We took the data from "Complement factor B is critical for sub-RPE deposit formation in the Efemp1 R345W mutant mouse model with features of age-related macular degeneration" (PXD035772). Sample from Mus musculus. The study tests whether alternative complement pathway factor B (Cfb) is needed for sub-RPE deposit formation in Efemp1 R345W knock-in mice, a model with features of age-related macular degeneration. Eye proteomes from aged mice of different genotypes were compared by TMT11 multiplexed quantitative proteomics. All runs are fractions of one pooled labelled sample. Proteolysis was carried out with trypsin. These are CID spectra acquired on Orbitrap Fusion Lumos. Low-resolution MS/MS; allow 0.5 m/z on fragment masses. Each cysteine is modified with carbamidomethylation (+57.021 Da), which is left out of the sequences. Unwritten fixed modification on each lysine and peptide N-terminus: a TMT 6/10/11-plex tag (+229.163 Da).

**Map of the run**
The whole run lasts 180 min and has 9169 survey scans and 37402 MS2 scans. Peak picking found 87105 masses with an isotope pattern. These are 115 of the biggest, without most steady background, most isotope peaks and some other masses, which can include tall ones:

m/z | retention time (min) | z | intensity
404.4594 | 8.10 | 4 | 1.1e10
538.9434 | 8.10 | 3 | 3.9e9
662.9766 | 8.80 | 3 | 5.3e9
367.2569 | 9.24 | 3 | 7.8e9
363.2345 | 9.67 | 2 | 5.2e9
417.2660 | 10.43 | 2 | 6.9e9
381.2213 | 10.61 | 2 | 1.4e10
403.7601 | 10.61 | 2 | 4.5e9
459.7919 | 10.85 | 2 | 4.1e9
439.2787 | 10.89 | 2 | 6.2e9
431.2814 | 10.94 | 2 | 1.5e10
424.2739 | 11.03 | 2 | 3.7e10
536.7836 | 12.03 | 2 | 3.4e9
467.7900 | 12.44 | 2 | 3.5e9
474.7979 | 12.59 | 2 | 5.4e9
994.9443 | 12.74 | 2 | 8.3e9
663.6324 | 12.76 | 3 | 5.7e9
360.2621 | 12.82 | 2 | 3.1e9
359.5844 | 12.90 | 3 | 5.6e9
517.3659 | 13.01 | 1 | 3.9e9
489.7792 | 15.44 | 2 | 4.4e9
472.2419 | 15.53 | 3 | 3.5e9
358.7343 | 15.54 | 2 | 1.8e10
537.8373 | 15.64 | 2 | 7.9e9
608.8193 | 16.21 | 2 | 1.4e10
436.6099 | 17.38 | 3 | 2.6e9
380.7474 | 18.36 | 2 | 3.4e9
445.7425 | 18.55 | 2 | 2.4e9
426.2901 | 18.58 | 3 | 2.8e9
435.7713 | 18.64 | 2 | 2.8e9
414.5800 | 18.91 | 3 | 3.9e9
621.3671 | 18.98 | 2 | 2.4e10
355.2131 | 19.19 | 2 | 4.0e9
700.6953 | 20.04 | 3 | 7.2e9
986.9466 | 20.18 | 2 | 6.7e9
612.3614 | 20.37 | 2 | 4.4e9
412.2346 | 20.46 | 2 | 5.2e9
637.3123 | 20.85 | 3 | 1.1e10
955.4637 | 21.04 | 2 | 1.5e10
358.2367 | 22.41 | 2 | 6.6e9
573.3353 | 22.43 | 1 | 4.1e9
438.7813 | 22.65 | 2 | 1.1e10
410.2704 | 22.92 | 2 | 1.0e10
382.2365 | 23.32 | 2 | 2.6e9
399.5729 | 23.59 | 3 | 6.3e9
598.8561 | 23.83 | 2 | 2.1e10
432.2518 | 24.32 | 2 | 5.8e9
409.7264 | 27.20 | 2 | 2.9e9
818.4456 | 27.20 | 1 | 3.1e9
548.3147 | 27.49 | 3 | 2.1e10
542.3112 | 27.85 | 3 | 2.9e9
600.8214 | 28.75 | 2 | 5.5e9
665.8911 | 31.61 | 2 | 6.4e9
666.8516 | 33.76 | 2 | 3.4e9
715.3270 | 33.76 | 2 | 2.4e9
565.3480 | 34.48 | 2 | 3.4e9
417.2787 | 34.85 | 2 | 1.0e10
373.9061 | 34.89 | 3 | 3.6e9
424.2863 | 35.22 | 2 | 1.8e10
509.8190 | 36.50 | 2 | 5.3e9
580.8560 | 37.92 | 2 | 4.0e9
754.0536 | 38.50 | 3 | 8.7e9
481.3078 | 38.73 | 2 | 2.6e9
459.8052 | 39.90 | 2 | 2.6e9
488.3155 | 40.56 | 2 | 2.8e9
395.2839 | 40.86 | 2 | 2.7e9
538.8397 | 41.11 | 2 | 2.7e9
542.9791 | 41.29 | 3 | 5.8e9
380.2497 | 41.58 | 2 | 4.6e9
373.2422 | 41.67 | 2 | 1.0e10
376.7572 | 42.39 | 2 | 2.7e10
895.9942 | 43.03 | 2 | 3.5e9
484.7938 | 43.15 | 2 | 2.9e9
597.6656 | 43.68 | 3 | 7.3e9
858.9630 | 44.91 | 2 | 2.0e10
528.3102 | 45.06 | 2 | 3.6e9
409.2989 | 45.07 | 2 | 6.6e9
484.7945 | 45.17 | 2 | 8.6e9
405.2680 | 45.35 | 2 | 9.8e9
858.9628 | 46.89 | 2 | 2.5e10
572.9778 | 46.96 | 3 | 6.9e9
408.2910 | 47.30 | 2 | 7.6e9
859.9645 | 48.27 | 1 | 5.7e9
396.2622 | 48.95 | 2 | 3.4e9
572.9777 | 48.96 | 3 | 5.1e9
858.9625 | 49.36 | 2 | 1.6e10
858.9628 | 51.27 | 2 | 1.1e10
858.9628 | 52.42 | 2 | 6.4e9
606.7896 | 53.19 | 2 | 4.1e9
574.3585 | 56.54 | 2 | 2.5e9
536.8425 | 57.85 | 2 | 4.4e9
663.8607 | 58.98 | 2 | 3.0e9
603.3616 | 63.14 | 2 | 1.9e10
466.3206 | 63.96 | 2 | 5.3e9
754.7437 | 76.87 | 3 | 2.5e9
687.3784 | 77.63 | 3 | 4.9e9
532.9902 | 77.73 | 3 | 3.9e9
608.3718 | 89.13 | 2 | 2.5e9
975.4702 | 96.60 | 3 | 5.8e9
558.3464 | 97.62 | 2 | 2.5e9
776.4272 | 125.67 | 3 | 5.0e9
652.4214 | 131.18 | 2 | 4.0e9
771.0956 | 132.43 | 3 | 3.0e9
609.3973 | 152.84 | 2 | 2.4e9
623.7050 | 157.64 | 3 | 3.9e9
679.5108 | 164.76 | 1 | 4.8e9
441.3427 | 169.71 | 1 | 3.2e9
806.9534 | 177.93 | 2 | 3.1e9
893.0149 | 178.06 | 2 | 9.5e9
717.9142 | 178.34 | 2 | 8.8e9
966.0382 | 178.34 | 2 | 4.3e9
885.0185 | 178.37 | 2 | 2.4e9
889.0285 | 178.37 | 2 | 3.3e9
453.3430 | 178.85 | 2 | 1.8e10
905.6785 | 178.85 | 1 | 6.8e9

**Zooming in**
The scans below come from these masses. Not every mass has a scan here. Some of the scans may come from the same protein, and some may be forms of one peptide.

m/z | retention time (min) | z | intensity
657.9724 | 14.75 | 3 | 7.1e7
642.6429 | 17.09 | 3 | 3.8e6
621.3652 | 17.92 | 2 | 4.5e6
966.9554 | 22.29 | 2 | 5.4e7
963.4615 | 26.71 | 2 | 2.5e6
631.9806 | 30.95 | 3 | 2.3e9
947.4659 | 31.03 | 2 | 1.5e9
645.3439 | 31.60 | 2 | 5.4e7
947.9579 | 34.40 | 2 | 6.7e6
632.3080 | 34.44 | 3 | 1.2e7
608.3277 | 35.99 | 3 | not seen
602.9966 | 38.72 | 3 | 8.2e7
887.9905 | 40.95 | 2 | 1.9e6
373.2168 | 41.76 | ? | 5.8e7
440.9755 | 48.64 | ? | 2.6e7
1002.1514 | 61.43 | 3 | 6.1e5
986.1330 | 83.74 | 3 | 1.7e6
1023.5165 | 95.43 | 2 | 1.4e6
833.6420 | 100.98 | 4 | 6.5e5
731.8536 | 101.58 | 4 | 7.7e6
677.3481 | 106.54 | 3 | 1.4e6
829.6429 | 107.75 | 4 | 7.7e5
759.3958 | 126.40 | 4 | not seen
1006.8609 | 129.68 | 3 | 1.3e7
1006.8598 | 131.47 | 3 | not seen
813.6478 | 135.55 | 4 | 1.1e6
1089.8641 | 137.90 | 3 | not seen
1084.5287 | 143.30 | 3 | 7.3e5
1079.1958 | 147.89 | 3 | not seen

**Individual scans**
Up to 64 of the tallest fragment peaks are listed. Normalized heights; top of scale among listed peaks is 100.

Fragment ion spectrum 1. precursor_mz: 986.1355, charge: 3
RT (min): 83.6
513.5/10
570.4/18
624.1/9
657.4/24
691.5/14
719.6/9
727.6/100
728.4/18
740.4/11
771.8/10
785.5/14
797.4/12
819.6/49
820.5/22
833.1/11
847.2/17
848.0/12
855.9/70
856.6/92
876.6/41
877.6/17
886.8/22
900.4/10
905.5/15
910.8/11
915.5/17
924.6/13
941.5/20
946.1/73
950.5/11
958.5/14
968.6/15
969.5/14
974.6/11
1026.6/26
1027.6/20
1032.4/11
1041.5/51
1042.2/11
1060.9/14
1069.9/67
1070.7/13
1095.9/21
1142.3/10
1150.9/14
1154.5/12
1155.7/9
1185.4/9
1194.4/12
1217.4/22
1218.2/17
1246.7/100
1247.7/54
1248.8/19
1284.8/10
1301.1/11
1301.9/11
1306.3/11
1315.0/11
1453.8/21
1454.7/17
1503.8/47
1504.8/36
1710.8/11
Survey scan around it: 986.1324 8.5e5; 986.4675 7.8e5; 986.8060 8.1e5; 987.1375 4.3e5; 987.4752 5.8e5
Peaks accounted for:
513.5 y5+
570.4 y6+
624.1 b11++
657.4 y7+
691.5 b5+
727.6 y16++
728.4 y8+
785.5 y9+
819.6 b6+
820.5 b6+ M+1
855.9 y19++
876.6 b7+
877.6 b7+ M+1
969.5 y11+
1026.6 y12+
1027.6 y12+ M+1
1069.9 y24++
1150.9 b23++
1154.5 y13+
1155.7 y13+ M+1
1185.4 b24-H2O++
1194.4 b24++
1246.7 b11+
1247.7 b11+ M+1
1453.8 y16+
1454.7 y16+ M+1
1503.8 b14+
1504.8 b14+ M+1
1710.8 y19+
Best hit: GFSGLQGP(ox)P(ox)GSP(ox)GSP(ox)GEQGPSGASGPAGP(ox)R
Confidence: 0.20
Not ruled out: GFSGLQGP(ox)P(ox)GSP(ox)GSP(ox)GEQGPSGASGP(ox)AGPR (0.20)
Positional isomers that this scan does not fully resolve.

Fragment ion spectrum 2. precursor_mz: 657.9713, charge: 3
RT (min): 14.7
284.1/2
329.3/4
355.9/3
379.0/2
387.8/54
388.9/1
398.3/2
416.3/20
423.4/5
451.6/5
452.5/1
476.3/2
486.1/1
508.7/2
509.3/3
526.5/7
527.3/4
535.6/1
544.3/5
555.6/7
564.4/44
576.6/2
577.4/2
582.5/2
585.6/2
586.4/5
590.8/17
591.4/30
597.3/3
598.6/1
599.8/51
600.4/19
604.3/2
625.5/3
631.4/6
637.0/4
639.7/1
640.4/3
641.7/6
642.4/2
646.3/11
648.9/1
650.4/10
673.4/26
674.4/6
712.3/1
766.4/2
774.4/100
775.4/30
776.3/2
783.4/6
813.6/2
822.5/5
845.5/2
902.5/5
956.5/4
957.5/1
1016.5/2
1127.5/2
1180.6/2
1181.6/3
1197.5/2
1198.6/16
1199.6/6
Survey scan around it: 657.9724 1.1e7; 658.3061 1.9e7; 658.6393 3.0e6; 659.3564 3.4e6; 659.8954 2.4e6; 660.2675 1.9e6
Peaks accounted for:
329.3 y3+
387.8 y7++
398.3 b2-H2O+
416.3 b2+
423.4 y8++
476.3 y4+
564.4 b10++
586.4 b4+
590.8 b11-H2O++
599.8 b11++
650.4 y13++
673.4 b5+
674.4 b5+ M+1
774.4 y7+
775.4 y7+ M+1
822.5 b15++
845.5 y8+
902.5 y9+
956.5 b8+
957.5 b8+ M+1
1016.5 y10+
1181.6 b11-NH3+
1198.6 b11+
1199.6 b11+ M+1
Best hit: GEP(ox)GSPGENGAP(ox)GQM(ox)GPR
Confidence: 0.70

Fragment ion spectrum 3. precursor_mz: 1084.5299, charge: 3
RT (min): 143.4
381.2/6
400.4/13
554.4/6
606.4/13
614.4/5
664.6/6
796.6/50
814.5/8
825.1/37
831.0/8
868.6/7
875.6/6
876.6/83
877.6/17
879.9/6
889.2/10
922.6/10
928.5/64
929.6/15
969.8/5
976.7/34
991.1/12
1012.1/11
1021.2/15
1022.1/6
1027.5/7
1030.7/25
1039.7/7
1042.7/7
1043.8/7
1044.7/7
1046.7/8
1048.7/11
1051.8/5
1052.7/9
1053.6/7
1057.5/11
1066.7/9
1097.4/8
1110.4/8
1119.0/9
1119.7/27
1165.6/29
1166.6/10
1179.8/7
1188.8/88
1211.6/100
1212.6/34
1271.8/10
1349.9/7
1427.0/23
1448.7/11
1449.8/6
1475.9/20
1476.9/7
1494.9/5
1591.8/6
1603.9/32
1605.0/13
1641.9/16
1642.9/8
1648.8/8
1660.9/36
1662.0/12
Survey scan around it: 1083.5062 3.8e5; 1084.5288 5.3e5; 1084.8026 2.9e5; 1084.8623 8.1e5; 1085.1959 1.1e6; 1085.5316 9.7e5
Peaks accounted for:
400.4 b2+
554.4 b4+
606.4 y13++
614.4 y6+
796.6 y17++
825.1 y18++
831.0 b16++
876.6 b8+
877.6 b8+ M+1
889.2 y19++
928.5 y10+
929.6 y10+ M+1
991.1 y21++
1012.1 b20-H2O++
1021.2 b20++
1046.7 b10+
1057.5 y11+
1179.8 y25-H2O++
1188.8 y25++
1211.6 y13+
1212.6 y13+ M+1
1271.8 b12+
1349.9 y29++
1427.0 y31++
1475.9 b14+
1476.9 b14+ M+1
1494.9 y16+
1591.8 y17+
1603.9 b15+
1605.0 b15+ M+1
1648.8 y18+
1660.9 b16+
1662.0 b16+ M+1
Best hit: GLPGPPGAP(ox)GPQGFQGPPGEPGEP(ox)GGSGPMGPR
Confidence: 0.30

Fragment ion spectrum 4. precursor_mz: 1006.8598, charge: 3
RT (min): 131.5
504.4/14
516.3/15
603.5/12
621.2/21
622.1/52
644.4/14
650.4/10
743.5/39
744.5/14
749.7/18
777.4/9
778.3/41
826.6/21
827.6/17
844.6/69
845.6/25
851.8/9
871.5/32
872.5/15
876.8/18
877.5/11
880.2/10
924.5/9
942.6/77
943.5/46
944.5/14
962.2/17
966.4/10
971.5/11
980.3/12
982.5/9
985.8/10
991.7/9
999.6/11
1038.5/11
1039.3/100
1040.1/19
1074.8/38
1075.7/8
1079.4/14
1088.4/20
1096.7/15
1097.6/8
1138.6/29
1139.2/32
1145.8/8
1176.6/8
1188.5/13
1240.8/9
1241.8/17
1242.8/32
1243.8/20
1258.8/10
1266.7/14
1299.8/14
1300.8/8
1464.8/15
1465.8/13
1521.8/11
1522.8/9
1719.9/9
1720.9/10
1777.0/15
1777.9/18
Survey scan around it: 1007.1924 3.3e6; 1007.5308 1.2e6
Peaks accounted for:
504.4 y3+
516.3 b3+
603.5 y4+
622.1 y11++
644.4 b5+
743.5 b6+
744.5 b6+ M+1
749.7 y14++
778.3 y15++
826.6 y7-H2O+
844.6 y7+
845.6 y7+ M+1
871.5 b8+
872.5 b8+ M+1
877.5 y17++
880.2 b19-H2O++
924.5 b9-H2O+
942.6 b9+
943.5 b9+ M+1
962.2 y19++
982.5 b10-NH3+
991.7 y8+
999.6 b10+
1039.3 y21++
1074.8 y22++
1088.4 b23++
1096.7 b11+
1097.6 b11+ M+1
1138.6 y24++
1145.8 y10+
1188.5 y25++
1242.8 y11+
1243.8 y11+ M+1
1266.7 b13+
1299.8 y12+
1464.8 b15+
1465.8 b15+ M+1
1521.8 b16+
1522.8 b16+ M+1
1719.9 b18+
1720.9 b18+ M+1
1777.0 b19+
1777.9 b19+ M+1
Best hit: GNDGAVGAAGPP(ox)GPTGPTGPPGFP(ox)GAVGAK
Confidence: 0.70

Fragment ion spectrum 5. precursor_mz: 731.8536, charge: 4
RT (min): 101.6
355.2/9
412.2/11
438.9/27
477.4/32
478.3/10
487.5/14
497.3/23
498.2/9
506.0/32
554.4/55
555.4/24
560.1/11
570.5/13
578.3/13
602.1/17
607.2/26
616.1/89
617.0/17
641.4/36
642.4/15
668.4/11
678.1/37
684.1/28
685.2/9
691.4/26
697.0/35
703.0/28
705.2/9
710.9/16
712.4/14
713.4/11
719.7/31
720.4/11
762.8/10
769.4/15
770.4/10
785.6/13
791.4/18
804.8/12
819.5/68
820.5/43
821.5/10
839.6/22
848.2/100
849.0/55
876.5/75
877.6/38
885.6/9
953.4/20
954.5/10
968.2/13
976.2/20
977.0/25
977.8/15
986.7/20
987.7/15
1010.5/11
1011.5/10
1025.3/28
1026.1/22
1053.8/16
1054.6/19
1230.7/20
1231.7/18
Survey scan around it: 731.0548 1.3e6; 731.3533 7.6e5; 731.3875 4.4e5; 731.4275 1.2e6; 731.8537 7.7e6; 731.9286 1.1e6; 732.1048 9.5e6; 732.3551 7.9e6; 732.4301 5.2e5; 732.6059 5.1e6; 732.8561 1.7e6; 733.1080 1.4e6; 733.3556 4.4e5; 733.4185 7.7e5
Peaks accounted for:
477.4 y11++
497.3 y5+
498.2 y5+ M+1
506.0 y12++
554.4 y6+
555.4 y6+ M+1
578.3 b4+
641.4 y7+
642.4 y7+ M+1
691.4 b5+
712.4 y8+
719.7 y16++
762.8 y17++
769.4 y9+
791.4 y18++
819.5 b6+
820.5 b6+ M+1
848.2 y19++
876.5 b7+
877.6 b7+ M+1
953.4 y11+
954.5 y11+ M+1
986.7 b19++
1010.5 y12+
1025.3 y23++
1053.8 y24++
1230.7 b11+
1231.7 b11+ M+1
Best hit: GFSGLQGPP(ox)GSP(ox)GSP(ox)GEQGPSGASGPAGPR
Confidence: 0.70

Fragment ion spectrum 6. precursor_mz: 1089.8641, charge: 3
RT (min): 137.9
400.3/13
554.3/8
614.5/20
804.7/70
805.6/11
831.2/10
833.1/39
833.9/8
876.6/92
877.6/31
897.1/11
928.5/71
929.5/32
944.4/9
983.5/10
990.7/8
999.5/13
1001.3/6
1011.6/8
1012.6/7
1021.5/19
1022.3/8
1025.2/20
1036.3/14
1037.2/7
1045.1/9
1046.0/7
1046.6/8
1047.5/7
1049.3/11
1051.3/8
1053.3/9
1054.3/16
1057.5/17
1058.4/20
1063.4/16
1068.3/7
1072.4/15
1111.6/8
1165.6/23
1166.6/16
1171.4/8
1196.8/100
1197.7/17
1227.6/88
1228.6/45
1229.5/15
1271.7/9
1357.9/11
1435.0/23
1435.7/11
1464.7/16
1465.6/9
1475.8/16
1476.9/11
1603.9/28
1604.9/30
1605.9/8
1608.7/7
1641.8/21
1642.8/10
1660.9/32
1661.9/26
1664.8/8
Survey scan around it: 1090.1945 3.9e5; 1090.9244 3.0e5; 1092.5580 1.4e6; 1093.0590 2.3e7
Peaks accounted for:
400.3 b2+
554.3 b4+
614.5 y13++ or y6+
804.7 y17++
831.2 b16++
833.1 y18++
876.6 b8+
877.6 b8+ M+1
897.1 y19++
928.5 y10+
929.5 y10+ M+1
1021.5 b20++
1046.6 b10+
1057.5 y11+
1063.4 y22++
1111.6 y23++
1196.8 y25++
1227.6 y13+
1228.6 y13+ M+1
1271.7 b12+
1357.9 y29++
1435.0 y31++
1475.8 b14+
1476.9 b14+ M+1
1603.9 b15+
1604.9 b15+ M+1
1660.9 b16+
1661.9 b16+ M+1
1664.8 y18+
Best hit: GLPGPPGAP(ox)GPQGFQGPPGEP(ox)GEP(ox)GGSGPMGPR
Confidence: 0.30

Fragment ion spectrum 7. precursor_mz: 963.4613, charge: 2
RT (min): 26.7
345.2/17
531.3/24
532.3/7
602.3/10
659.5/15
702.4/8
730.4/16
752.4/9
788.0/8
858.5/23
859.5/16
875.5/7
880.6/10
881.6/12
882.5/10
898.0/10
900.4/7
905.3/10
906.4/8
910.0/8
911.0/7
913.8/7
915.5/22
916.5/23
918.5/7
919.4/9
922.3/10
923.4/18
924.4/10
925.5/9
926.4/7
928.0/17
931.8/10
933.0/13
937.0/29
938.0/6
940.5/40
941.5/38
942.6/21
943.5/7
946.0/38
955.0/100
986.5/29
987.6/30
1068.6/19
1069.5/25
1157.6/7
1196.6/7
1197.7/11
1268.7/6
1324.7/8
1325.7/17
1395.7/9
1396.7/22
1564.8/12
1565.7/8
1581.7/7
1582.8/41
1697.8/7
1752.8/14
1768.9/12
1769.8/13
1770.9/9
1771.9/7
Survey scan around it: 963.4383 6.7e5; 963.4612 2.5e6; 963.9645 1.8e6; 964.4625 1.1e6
Peaks accounted for:
345.2 b1+
531.3 b3+
532.3 b3+ M+1
602.3 b4+
659.5 b5+
702.4 a6+
730.4 b6+
752.4 y8-H2O+
858.5 b7+
915.5 b8+
923.4 y10-NH3+
924.4 y10-NH3+ M+1
940.5 y10+
986.5 b9+
1068.6 y12+
1196.6 y13+
1324.7 y15+
1395.7 y16+
1564.8 y18-NH3+
1581.7 y18+
Best hit: DGEAGAQGAP(ox)GP(ox)AGPAGER
Confidence: 0.45
Not ruled out: DGEAGAQGAP(ox)GPAGP(ox)AGER (0.30)
Positional isomers that this scan does not fully resolve.

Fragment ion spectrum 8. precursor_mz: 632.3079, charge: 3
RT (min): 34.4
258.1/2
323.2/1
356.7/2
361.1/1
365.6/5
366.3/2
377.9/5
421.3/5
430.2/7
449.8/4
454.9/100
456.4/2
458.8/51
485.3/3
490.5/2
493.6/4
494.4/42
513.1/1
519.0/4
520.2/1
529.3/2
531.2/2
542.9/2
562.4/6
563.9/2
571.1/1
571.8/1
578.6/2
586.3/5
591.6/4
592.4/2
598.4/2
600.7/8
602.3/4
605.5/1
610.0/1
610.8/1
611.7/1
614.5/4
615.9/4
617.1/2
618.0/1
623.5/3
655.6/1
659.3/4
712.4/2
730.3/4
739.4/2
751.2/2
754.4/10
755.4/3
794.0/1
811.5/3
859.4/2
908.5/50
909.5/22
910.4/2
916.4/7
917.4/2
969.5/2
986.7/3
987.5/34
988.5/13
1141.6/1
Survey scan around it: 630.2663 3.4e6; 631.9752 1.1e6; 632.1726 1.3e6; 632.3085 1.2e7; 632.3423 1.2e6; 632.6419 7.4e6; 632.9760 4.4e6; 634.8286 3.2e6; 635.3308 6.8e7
Peaks accounted for:
377.9 y8++
454.9 y10++
458.8 b8++
485.3 b9-H2O++
494.4 b9++
519.0 y12++
529.3 y5+
562.4 b11-H2O++
586.3 y6+
602.3 b4+
659.3 b5+
730.3 b6+
754.4 y8+
755.4 y8+ M+1
811.5 y9+
908.5 y10+
909.5 y10+ M+1
916.4 b8+
917.4 b8+ M+1
987.5 b9+
988.5 b9+ M+1
Best hit: DGEAGAQ(deam)GAPGPAGPAGER
Confidence: 0.99

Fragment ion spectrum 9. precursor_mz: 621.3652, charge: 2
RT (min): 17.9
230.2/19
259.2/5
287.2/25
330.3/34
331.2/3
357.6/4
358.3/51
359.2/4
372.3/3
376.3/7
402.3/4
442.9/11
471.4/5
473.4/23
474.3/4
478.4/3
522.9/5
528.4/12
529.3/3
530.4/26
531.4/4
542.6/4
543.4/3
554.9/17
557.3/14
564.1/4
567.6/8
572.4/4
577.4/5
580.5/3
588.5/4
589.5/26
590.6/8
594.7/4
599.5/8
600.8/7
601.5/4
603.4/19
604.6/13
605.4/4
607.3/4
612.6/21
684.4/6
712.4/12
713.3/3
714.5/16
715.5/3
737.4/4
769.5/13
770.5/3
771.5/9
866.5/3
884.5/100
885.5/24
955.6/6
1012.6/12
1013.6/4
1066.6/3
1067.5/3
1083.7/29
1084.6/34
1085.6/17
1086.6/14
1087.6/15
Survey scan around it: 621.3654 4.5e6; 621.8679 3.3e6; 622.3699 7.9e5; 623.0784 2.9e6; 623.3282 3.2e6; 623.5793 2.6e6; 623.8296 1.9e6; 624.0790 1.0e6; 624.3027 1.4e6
Peaks accounted for:
259.2 a1+
287.2 b1+
330.3 a2+
358.3 b2+
376.3 y1+
442.9 y7++
471.4 b3+
473.4 y2+
474.3 y2+ M+1
478.4 y8++
528.4 b4+
529.3 b4+ M+1
530.4 y3+
531.4 y3+ M+1
601.5 y4+
612.6 precursor-H2O++
684.4 a6+
712.4 b6+
713.3 b6+ M+1
714.5 y5+
715.5 y5+ M+1
769.5 b7+
770.5 b7+ M+1
771.5 y6+
866.5 b8+
884.5 y7+
885.5 y7+ M+1
955.6 y8+
Best hit: GAP(ox)GP(ox)AGPK
Confidence: 0.90

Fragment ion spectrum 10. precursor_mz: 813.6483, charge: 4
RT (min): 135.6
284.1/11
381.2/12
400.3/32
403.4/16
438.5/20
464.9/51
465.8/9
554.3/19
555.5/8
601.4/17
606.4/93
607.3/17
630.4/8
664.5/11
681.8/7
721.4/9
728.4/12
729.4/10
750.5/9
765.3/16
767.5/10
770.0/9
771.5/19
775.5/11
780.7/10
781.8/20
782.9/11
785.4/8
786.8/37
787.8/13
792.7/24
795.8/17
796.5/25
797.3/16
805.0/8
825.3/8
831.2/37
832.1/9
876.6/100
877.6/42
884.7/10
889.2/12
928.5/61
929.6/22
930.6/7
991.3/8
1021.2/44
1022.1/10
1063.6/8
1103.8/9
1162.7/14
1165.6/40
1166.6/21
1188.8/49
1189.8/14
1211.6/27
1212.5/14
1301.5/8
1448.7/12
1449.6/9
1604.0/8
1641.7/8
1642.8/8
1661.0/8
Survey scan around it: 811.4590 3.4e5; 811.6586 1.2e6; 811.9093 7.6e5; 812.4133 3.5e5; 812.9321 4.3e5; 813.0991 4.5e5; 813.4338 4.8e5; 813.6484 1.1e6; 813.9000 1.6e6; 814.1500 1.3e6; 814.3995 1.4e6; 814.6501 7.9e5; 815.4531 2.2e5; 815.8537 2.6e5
Peaks accounted for:
400.3 b2+
403.4 b7++
464.9 y10++
554.3 b4+
555.5 b4+ M+1
606.4 y13++
796.5 y17++
825.3 y18++
831.2 b16++
876.6 b8+
877.6 b8+ M+1
889.2 y19++
928.5 y10+
929.6 y10+ M+1
991.3 y21++
1021.2 b20++
1103.8 y23++
1162.7 b23++
1188.8 y25++
1211.6 y13+
1212.5 y13+ M+1
1301.5 y28++
1604.0 b15+
1661.0 b16+
Best hit: GLPGPPGAP(ox)GPQGFQGPPGEPGEP(ox)GGSGPMGPR
Confidence: 0.15
Not ruled out: GLPGPPGAP(ox)GPQGFQGPPGEPGEPGGSGPM(ox)GPR (0.10); GLPGPPGAP(ox)GPQGFQGPPGEPGEPGGSGP(ox)MGPR (0.05)
Positional isomers that this scan does not fully resolve.

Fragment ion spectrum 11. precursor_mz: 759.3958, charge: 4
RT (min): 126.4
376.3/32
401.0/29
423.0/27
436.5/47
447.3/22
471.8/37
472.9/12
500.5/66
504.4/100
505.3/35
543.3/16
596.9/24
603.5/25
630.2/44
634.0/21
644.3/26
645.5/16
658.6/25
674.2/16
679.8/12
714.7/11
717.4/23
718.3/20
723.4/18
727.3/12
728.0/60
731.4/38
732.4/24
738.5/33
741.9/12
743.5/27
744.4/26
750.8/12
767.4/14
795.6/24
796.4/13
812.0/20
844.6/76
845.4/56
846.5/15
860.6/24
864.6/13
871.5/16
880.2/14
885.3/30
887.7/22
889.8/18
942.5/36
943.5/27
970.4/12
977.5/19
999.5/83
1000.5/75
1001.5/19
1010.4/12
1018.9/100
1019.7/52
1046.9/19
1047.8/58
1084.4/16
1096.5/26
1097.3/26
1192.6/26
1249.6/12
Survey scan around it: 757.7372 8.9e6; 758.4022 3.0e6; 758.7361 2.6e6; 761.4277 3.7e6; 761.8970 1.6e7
Peaks accounted for:
376.3 y1+
423.0 y7++
447.3 y2+
504.4 y3+
505.3 y3+ M+1
603.5 y4+
630.2 y11++
644.3 b5+
731.4 y6+
743.5 b6+
844.6 y7+
860.6 b18++
871.5 b8+
880.2 b19-H2O++
885.3 y17++
942.5 b9+
943.5 b9+ M+1
999.5 b10+
1018.9 y20++
1046.9 y21++
1096.5 b11+
1192.6 b12-NH3+
1249.6 b13-NH3+
Best hit: GNDGAVGAAGPP(ox)GPTGPTGPP(ox)GFP(ox)GAVGAK
Confidence: 0.65

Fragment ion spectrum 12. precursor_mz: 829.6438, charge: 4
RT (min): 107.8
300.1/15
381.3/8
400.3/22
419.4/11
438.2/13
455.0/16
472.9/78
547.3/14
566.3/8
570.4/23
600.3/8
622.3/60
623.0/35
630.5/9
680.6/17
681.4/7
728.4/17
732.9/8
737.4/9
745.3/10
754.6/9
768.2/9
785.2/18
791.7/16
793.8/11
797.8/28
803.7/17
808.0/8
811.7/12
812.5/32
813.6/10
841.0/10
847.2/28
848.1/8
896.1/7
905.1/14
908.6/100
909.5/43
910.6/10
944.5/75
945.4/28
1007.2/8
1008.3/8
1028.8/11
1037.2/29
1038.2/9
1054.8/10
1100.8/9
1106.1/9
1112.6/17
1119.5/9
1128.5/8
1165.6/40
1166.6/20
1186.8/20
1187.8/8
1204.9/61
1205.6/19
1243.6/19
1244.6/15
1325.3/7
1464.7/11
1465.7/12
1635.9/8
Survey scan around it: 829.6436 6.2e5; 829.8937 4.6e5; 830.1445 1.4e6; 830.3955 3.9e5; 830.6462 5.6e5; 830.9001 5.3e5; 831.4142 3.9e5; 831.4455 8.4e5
Peaks accounted for: no assignments
Best hit: none found

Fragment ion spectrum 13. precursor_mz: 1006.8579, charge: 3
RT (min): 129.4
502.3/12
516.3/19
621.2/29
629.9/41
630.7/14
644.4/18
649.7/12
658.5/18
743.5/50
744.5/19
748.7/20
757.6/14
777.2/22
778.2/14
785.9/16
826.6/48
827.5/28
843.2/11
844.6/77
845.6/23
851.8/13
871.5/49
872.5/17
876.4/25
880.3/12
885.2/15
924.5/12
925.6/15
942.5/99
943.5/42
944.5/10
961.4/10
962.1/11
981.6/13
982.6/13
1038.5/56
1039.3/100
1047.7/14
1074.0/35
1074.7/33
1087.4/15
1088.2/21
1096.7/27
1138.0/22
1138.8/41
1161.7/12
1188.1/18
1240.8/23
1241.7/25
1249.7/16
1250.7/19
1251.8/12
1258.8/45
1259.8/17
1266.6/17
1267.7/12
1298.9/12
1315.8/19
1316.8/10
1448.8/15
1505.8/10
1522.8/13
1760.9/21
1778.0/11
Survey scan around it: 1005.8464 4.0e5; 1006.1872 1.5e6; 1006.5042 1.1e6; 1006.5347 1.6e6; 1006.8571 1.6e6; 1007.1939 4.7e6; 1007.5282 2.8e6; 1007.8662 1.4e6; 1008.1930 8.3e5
Peaks accounted for:
516.3 b3+
629.9 y11++
644.4 b5+
658.5 y12++
743.5 b6+
744.5 b6+ M+1
757.6 y14++
785.9 y15++
826.6 y7-H2O+
844.6 y7+
845.6 y7+ M+1
871.5 b8+
872.5 b8+ M+1
885.2 y17++
924.5 b9-H2O+
925.6 b9-NH3+
942.5 b9+
943.5 b9+ M+1
962.1 y19++
981.6 b10-H2O+
982.6 b10-NH3+
1039.3 y21++
1088.2 b23++
1096.7 b11+
1138.8 y24++
1161.7 y10+
1188.1 y25++
1240.8 y11-H2O+
1241.7 y11-NH3+
1250.7 b13+
1251.8 b13+ M+1
1258.8 y11+
1259.8 y11+ M+1
1315.8 y12+
1316.8 y12+ M+1
1448.8 b15+
1505.8 b16+
1760.9 b19+
Best hit: GNDGAVGAAGPPGPTGPTGPP(ox)GFP(ox)GAVGAK
Confidence: 0.35

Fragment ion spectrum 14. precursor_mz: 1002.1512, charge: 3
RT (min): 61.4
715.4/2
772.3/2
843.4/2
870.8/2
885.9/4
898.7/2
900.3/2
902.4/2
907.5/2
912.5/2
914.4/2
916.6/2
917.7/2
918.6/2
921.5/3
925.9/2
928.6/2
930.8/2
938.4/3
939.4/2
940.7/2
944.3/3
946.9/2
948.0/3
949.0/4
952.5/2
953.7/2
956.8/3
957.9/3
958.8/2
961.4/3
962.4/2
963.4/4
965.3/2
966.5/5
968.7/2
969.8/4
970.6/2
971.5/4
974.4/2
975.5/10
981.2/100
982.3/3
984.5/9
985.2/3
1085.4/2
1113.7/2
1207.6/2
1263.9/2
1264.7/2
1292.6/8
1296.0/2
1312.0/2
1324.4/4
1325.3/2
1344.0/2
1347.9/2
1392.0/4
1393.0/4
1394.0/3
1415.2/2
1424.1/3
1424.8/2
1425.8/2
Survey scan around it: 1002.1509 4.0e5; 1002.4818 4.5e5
Peaks accounted for:
938.4 y10-H2O+
948.0 b18++
1324.4 y29++
Best hit: QGPSGSSGERGPP(ox)GPM(ox)GPPGLAGPP(ox)GESGR
Confidence: 0.15
Not ruled out: QGP(ox)SGSSGERGPP(ox)GPMGPPGLAGPP(ox)GESGR (0.05); QGPSGSSGERGP(ox)P(ox)GPMGPPGLAGPP(ox)GESGR (0.05)
Positional isomers that this scan does not fully resolve.

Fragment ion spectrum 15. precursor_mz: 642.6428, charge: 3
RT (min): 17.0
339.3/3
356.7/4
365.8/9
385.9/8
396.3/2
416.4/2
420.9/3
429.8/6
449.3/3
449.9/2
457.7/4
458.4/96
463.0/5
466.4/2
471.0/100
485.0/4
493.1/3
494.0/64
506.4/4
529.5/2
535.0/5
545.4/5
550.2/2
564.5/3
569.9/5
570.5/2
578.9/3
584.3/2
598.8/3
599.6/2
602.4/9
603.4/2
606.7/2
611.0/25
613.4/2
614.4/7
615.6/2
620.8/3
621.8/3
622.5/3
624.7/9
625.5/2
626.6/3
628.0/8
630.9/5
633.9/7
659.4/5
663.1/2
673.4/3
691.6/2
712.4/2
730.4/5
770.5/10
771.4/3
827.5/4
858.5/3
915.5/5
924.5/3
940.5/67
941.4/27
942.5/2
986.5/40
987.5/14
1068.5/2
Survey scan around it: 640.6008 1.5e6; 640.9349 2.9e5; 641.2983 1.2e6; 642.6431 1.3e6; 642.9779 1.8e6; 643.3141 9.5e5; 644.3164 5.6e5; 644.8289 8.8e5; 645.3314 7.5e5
Compared with scan 8, the neutral mass is about 31.00 Da heavier. The peaks in common include that scan's b5+, b6+, b8++ and b9++.
Peaks accounted for:
365.8 b6++
458.4 b8++
471.0 y10++
494.0 b9++
506.4 y11++
545.4 y5+
578.9 b11++
602.4 y6+ or b4+
659.4 b5+
673.4 y7+
712.4 b6-H2O+
730.4 b6+
770.5 y8+
771.4 y8+ M+1
827.5 y9+
858.5 b7+
915.5 b8+
940.5 y10+
941.4 y10+ M+1
986.5 b9+
987.5 b9+ M+1
1068.5 y12+
Best hit: DGEAGAQGAP(ox)GPAGP(ox)AGER
Confidence: 0.75

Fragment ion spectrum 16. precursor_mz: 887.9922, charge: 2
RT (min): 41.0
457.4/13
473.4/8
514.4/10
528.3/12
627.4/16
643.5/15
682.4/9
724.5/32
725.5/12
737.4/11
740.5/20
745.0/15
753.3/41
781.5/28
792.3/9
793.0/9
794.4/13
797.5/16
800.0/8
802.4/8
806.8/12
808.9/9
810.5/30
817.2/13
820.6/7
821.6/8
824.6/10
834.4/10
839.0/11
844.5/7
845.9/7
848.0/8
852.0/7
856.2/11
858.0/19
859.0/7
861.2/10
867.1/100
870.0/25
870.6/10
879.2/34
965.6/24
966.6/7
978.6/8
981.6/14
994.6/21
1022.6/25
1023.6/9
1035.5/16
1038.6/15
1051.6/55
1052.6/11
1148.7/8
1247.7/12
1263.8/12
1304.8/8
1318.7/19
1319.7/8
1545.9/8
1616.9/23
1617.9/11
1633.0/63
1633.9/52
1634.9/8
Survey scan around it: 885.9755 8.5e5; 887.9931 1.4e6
Peaks accounted for:
473.4 y2+
528.3 b4+
627.4 y4+
724.5 y5+
745.0 y14++
753.3 b6+
781.5 y6+
810.5 b7+
879.2 precursor-H2O++
965.6 y8+
994.6 b9+
1022.6 y9+
1023.6 y9+ M+1
1051.6 b10+
1052.6 b10+ M+1
1148.7 b11+
1247.7 y11+
1304.8 y12+
Best hit: GPSGPQGPSGPPGPK
Confidence: 0.99

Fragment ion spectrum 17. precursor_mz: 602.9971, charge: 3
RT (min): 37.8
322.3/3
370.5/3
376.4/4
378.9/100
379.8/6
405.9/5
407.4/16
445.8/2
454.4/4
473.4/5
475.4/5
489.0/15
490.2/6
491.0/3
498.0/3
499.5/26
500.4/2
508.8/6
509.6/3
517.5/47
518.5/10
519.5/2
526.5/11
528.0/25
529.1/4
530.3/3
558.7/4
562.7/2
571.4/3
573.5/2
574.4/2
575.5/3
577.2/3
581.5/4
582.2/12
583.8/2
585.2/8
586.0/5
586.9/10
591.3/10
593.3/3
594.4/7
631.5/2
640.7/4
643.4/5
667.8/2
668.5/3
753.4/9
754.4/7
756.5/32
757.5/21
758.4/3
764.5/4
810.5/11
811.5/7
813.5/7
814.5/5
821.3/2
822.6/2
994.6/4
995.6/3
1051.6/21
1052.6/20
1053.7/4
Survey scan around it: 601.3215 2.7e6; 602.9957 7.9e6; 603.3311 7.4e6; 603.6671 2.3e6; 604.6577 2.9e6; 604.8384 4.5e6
Compared with scan 16, this peptide measures about 32.00 Da heavier. Shared peaks include scan 16's b6+, b7+, b9+, b10+ and y2+. Moved by the same mass: that scan's y5+ to 756.5, y6+ to 813.5.
Peaks accounted for:
376.4 y1+
378.9 y5++
407.4 y6++
473.4 y2+
489.0 b9-H2O++
499.5 y8++
517.5 b10-H2O++
526.5 b10++
528.0 y9++
530.3 y3+
643.4 y4+
753.4 b6+
756.5 y5+
757.5 y5+ M+1
810.5 b7+
811.5 b7+ M+1
813.5 y6+
814.5 y6+ M+1
994.6 b9+
995.6 b9+ M+1
1051.6 b10+
Best hit: GPSGPQGPSGP(ox)P(ox)GPK
Confidence: 0.75

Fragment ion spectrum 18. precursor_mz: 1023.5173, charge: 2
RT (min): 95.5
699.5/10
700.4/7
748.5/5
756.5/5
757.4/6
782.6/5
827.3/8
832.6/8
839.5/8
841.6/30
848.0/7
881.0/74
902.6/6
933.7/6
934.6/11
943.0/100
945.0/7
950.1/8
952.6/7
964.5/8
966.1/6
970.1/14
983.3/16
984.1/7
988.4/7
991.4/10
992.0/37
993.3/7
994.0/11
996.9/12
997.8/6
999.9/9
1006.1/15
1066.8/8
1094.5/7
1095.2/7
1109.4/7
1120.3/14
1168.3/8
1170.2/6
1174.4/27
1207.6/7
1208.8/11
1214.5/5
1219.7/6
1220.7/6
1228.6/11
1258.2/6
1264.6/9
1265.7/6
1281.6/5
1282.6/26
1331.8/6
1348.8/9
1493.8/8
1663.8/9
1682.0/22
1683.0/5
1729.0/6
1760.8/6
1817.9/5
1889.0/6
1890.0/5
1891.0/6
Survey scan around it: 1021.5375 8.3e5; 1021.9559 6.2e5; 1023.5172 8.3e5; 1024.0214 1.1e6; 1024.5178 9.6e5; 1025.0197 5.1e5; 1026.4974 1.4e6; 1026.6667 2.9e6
Peaks accounted for:
699.5 y7+
756.5 y8+
782.6 b6+
827.3 y9+
839.5 b7+
934.6 b8-H2O+
952.6 b8+
1094.5 y12+
1207.6 y13+
1219.7 b11+
1264.6 y14+
1265.7 y14+ M+1
Best hit: GPP(ox)GPMGP(ox)PGLAGPPGESGR
Confidence: 0.15
Not ruled out: GPP(ox)GPMGPP(ox)GLAGPPGESGR (0.10)
Positional isomers that this scan does not fully resolve.

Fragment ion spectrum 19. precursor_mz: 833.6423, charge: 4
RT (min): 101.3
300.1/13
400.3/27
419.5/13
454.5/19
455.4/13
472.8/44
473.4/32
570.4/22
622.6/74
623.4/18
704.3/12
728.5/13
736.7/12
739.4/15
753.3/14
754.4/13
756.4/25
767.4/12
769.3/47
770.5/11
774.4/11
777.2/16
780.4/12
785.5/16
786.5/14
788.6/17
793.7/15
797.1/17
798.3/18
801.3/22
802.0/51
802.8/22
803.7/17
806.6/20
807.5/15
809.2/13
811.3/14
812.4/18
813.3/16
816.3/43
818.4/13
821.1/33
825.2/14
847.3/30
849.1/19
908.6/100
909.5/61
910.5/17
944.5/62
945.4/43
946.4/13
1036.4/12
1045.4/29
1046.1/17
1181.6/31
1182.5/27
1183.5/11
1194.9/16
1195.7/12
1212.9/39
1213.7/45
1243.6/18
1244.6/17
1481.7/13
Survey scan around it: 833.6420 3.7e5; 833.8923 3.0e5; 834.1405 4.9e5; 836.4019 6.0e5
Peaks accounted for:
400.3 b2+
472.8 y10++
570.4 b4+
622.6 y13++
756.4 y8-H2O+
774.4 y8+
780.4 b6+
847.3 b16++
849.1 y18++
908.6 b8+
909.5 b8+ M+1
944.5 y10+
945.4 y10+ M+1
1045.4 b20++
1194.9 b23++
1212.9 y25++
1243.6 y13+
1244.6 y13+ M+1
Best hit: GLP(ox)GPP(ox)GAP(ox)GPQGFQGPP(ox)GEP(ox)GEP(ox)GGSGPM(ox)GPR
Confidence: 0.35

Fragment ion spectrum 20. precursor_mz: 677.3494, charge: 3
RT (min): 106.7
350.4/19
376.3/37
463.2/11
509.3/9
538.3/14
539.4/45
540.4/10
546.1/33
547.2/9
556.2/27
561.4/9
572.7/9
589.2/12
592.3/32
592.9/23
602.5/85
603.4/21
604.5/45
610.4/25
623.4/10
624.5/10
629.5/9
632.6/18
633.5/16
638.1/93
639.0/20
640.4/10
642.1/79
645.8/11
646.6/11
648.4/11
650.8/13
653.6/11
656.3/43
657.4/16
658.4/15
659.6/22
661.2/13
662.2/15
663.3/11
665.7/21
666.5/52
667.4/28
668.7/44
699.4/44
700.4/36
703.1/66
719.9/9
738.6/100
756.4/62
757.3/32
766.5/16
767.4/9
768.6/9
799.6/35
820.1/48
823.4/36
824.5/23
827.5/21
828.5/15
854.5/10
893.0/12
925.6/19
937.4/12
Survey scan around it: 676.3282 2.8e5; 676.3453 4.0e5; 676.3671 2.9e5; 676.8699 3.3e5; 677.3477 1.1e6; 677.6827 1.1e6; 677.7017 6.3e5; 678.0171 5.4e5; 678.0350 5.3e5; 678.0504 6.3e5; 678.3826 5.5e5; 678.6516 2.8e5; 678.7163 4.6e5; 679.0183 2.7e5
Peaks accounted for:
538.3 b4+
546.1 b10++
602.5 b11++ or y6+
604.5 y13++
638.1 b12++
666.5 b13++
699.4 y7+
756.4 y8+
757.3 y8+ M+1
766.5 b6+
767.4 b6+ M+1
823.4 b7+
824.5 b7+ M+1
827.5 y9+
Best hit: GPPGPMGPP(ox)GLAGPPGESGR
Confidence: 0.35

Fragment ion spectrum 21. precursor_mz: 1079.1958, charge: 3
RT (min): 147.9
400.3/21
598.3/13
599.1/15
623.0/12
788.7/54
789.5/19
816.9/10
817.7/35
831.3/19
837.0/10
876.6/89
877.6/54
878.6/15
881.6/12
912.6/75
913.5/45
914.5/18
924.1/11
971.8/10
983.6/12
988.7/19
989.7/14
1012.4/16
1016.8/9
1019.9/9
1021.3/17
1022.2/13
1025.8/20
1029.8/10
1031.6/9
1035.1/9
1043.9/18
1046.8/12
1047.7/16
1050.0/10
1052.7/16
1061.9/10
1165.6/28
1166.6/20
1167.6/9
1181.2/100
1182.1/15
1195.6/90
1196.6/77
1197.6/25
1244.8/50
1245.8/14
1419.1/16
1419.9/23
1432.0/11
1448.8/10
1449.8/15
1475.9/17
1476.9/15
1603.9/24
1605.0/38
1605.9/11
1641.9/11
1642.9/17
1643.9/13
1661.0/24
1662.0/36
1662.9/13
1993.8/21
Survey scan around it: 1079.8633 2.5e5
Peaks accounted for:
400.3 b2+
598.3 y13++
788.7 y17++
816.9 y18++
831.3 b16++
876.6 b8+
877.6 b8+ M+1
912.6 y10+
913.5 y10+ M+1
1021.3 b20++
1046.8 b10+
1195.6 y13+
1196.6 y13+ M+1
1244.8 y27++
1419.1 y31++
1475.9 b14+
1476.9 b14+ M+1
1603.9 b15+
1661.0 b16+
Best hit: GLPGPPGAP(ox)GPQGFQGPPGEPGEPGGSGPMGPR
Confidence: 0.35

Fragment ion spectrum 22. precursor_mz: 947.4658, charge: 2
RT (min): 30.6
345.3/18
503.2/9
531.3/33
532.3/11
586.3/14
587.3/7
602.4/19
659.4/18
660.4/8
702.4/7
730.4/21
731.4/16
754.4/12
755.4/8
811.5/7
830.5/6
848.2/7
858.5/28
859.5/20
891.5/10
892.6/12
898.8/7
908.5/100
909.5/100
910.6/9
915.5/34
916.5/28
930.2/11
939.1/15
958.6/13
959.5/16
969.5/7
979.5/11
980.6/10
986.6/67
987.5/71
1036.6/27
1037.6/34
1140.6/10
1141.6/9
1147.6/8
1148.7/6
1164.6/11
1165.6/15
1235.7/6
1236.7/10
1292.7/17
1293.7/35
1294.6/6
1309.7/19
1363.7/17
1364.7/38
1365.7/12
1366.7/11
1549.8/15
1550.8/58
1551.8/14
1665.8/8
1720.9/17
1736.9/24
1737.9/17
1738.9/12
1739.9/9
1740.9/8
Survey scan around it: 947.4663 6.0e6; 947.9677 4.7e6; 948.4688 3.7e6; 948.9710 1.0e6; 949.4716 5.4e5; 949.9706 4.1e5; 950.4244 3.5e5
Against scan 8, this peptide measures about 0.98 Da lighter. Recurring here: scan 8's b4+, b5+, b6+, y6+, y8+, y9+ and y10+.
Peaks accounted for:
345.3 b1+
503.2 a3+
531.3 b3+
532.3 b3+ M+1
586.3 y6+
587.3 y6+ M+1
602.4 b4+
659.4 b5+
660.4 b5+ M+1
702.4 a6+
730.4 b6+
754.4 y8+
755.4 y8+ M+1
811.5 y9+
830.5 a7+
858.5 b7+
891.5 y10-NH3+
908.5 y10+
915.5 b8+
958.6 a9+
969.5 b9-NH3+
979.5 y11+
986.6 b9+
1036.6 y12+
1140.6 b11+
1141.6 b11+ M+1
1147.6 y13-NH3+
1148.7 y13-NH3+ M+1
1164.6 y13+
1235.7 y14+
1292.7 y15+
1363.7 y16+
1549.8 y18+
Best hit: DGEAGAQGAPGPAGPAGER
Confidence: 0.99

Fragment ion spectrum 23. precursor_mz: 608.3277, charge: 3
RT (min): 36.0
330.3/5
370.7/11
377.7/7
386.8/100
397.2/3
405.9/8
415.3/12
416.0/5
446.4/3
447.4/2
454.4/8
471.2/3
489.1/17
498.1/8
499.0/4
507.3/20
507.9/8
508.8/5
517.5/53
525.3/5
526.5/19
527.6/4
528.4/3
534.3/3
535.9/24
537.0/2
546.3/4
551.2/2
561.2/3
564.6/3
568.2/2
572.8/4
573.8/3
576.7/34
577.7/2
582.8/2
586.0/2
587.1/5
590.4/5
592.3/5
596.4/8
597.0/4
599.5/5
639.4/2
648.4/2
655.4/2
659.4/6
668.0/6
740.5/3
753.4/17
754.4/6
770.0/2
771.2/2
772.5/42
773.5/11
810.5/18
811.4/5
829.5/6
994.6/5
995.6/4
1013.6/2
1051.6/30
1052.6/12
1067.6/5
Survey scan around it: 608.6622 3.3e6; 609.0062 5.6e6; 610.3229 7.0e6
Relative to scan 16, this peptide measures about 47.99 Da heavier. Shared peaks include that scan's b6+, b7+, b9+ and b10+. Shifted by that mass: scan 16's y5+ to 772.5, y6+ to 829.5, y8+ to 1013.6.
Peaks accounted for:
386.8 y5++
405.9 b7++
415.3 y6++
454.4 b8++
471.2 b3+
489.1 b9-H2O++
507.3 y8++
517.5 b10-H2O++
526.5 b10++
535.9 y9++
546.3 y3+
582.8 b11++
648.4 y11++
659.4 y4+
753.4 b6+
772.5 y5+
773.5 y5+ M+1
810.5 b7+
829.5 y6+
994.6 b9+
1013.6 y8+
1051.6 b10+
1052.6 b10+ M+1
Best hit: GPSGPQGPSGP(ox)P(ox)GP(ox)K
Confidence: 0.90

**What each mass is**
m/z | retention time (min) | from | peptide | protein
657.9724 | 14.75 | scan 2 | GEP(ox)GSPGENGAP(ox)GQM(ox)GPR (uncertain) | Col1a1, if the peptide is right
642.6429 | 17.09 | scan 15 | DGEAGAQGAP(ox)GPAGP(ox)AGER (uncertain) | Col1a1, if the peptide is right
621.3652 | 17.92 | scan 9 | GAP(ox)GP(ox)AGPK | Col1a1
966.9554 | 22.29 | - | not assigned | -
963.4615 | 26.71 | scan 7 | DGEAGAQGAP(ox)GP(ox)AGPAGER (only a guess) | Col1a1, if the peptide is right
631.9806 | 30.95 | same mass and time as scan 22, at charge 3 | DGEAGAQGAPGPAGPAGER | Col1a1
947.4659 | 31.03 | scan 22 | DGEAGAQGAPGPAGPAGER | Col1a1
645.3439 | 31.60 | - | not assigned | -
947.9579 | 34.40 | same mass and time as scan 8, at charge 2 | DGEAGAQ(deam)GAPGPAGPAGER | Col1a1
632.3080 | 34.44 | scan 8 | DGEAGAQ(deam)GAPGPAGPAGER | Col1a1
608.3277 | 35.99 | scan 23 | GPSGPQGPSGP(ox)P(ox)GP(ox)K | Col1a1
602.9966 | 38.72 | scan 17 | GPSGPQGPSGP(ox)P(ox)GPK (uncertain) | Col1a1, if the peptide is right
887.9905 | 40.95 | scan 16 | GPSGPQGPSGPPGPK | Col1a1
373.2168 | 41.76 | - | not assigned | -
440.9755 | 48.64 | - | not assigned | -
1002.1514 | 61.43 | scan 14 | QGPSGSSGERGPP(ox)GPM(ox)GPPGLAGPP(ox)GESGR (only a guess) | Col1a1, if the peptide is right
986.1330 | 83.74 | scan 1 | GFSGLQGP(ox)P(ox)GSP(ox)GSP(ox)GEQGPSGASGPAGP(ox)R (only a guess) | Col1a1, if the peptide is right
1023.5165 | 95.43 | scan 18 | GPP(ox)GPMGP(ox)PGLAGPPGESGR (only a guess) | Col1a1, if the peptide is right
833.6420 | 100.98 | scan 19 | GLP(ox)GPP(ox)GAP(ox)GPQGFQGPP(ox)GEP(ox)GEP(ox)GGSGPM(ox)GPR (only a guess) | Col1a1, if the peptide is right
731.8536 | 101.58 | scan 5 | GFSGLQGPP(ox)GSP(ox)GSP(ox)GEQGPSGASGPAGPR (uncertain) | Col1a1, if the peptide is right
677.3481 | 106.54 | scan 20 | GPPGPMGPP(ox)GLAGPPGESGR (only a guess) | Col1a1, if the peptide is right
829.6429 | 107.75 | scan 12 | not assigned | -
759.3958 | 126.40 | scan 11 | GNDGAVGAAGPP(ox)GPTGPTGPP(ox)GFP(ox)GAVGAK (uncertain) | Col1a1, if the peptide is right
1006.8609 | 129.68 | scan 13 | GNDGAVGAAGPPGPTGPTGPP(ox)GFP(ox)GAVGAK (only a guess) | Col1a1, if the peptide is right
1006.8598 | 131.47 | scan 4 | GNDGAVGAAGPP(ox)GPTGPTGPPGFP(ox)GAVGAK (uncertain) | Col1a1, if the peptide is right
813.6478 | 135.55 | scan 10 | GLPGPPGAP(ox)GPQGFQGPPGEPGEP(ox)GGSGPMGPR (only a guess) | Col1a1, if the peptide is right
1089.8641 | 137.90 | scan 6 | GLPGPPGAP(ox)GPQGFQGPPGEP(ox)GEP(ox)GGSGPMGPR (only a guess) | Col1a1, if the peptide is right
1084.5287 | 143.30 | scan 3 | GLPGPPGAP(ox)GPQGFQGPPGEPGEP(ox)GGSGPMGPR (only a guess) | Col1a1, if the peptide is right
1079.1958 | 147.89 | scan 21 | GLPGPPGAP(ox)GPQGFQGPPGEPGEPGGSGPMGPR (only a guess) | Col1a1, if the peptide is right

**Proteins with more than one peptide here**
- Scans 8, 9, 16, 22 and 23: 3 peptides of Collagen alpha-1(I) chain (Col1a1, P11087). These scans cover residues 405-419, 501-509 and 602-620 of its 1453 residues. Scans 1, 2, 3, 4, 5, 6, 7, 10, 11, 13, 14, 15, 17, 18, 19, 20 and 21 may belong here too.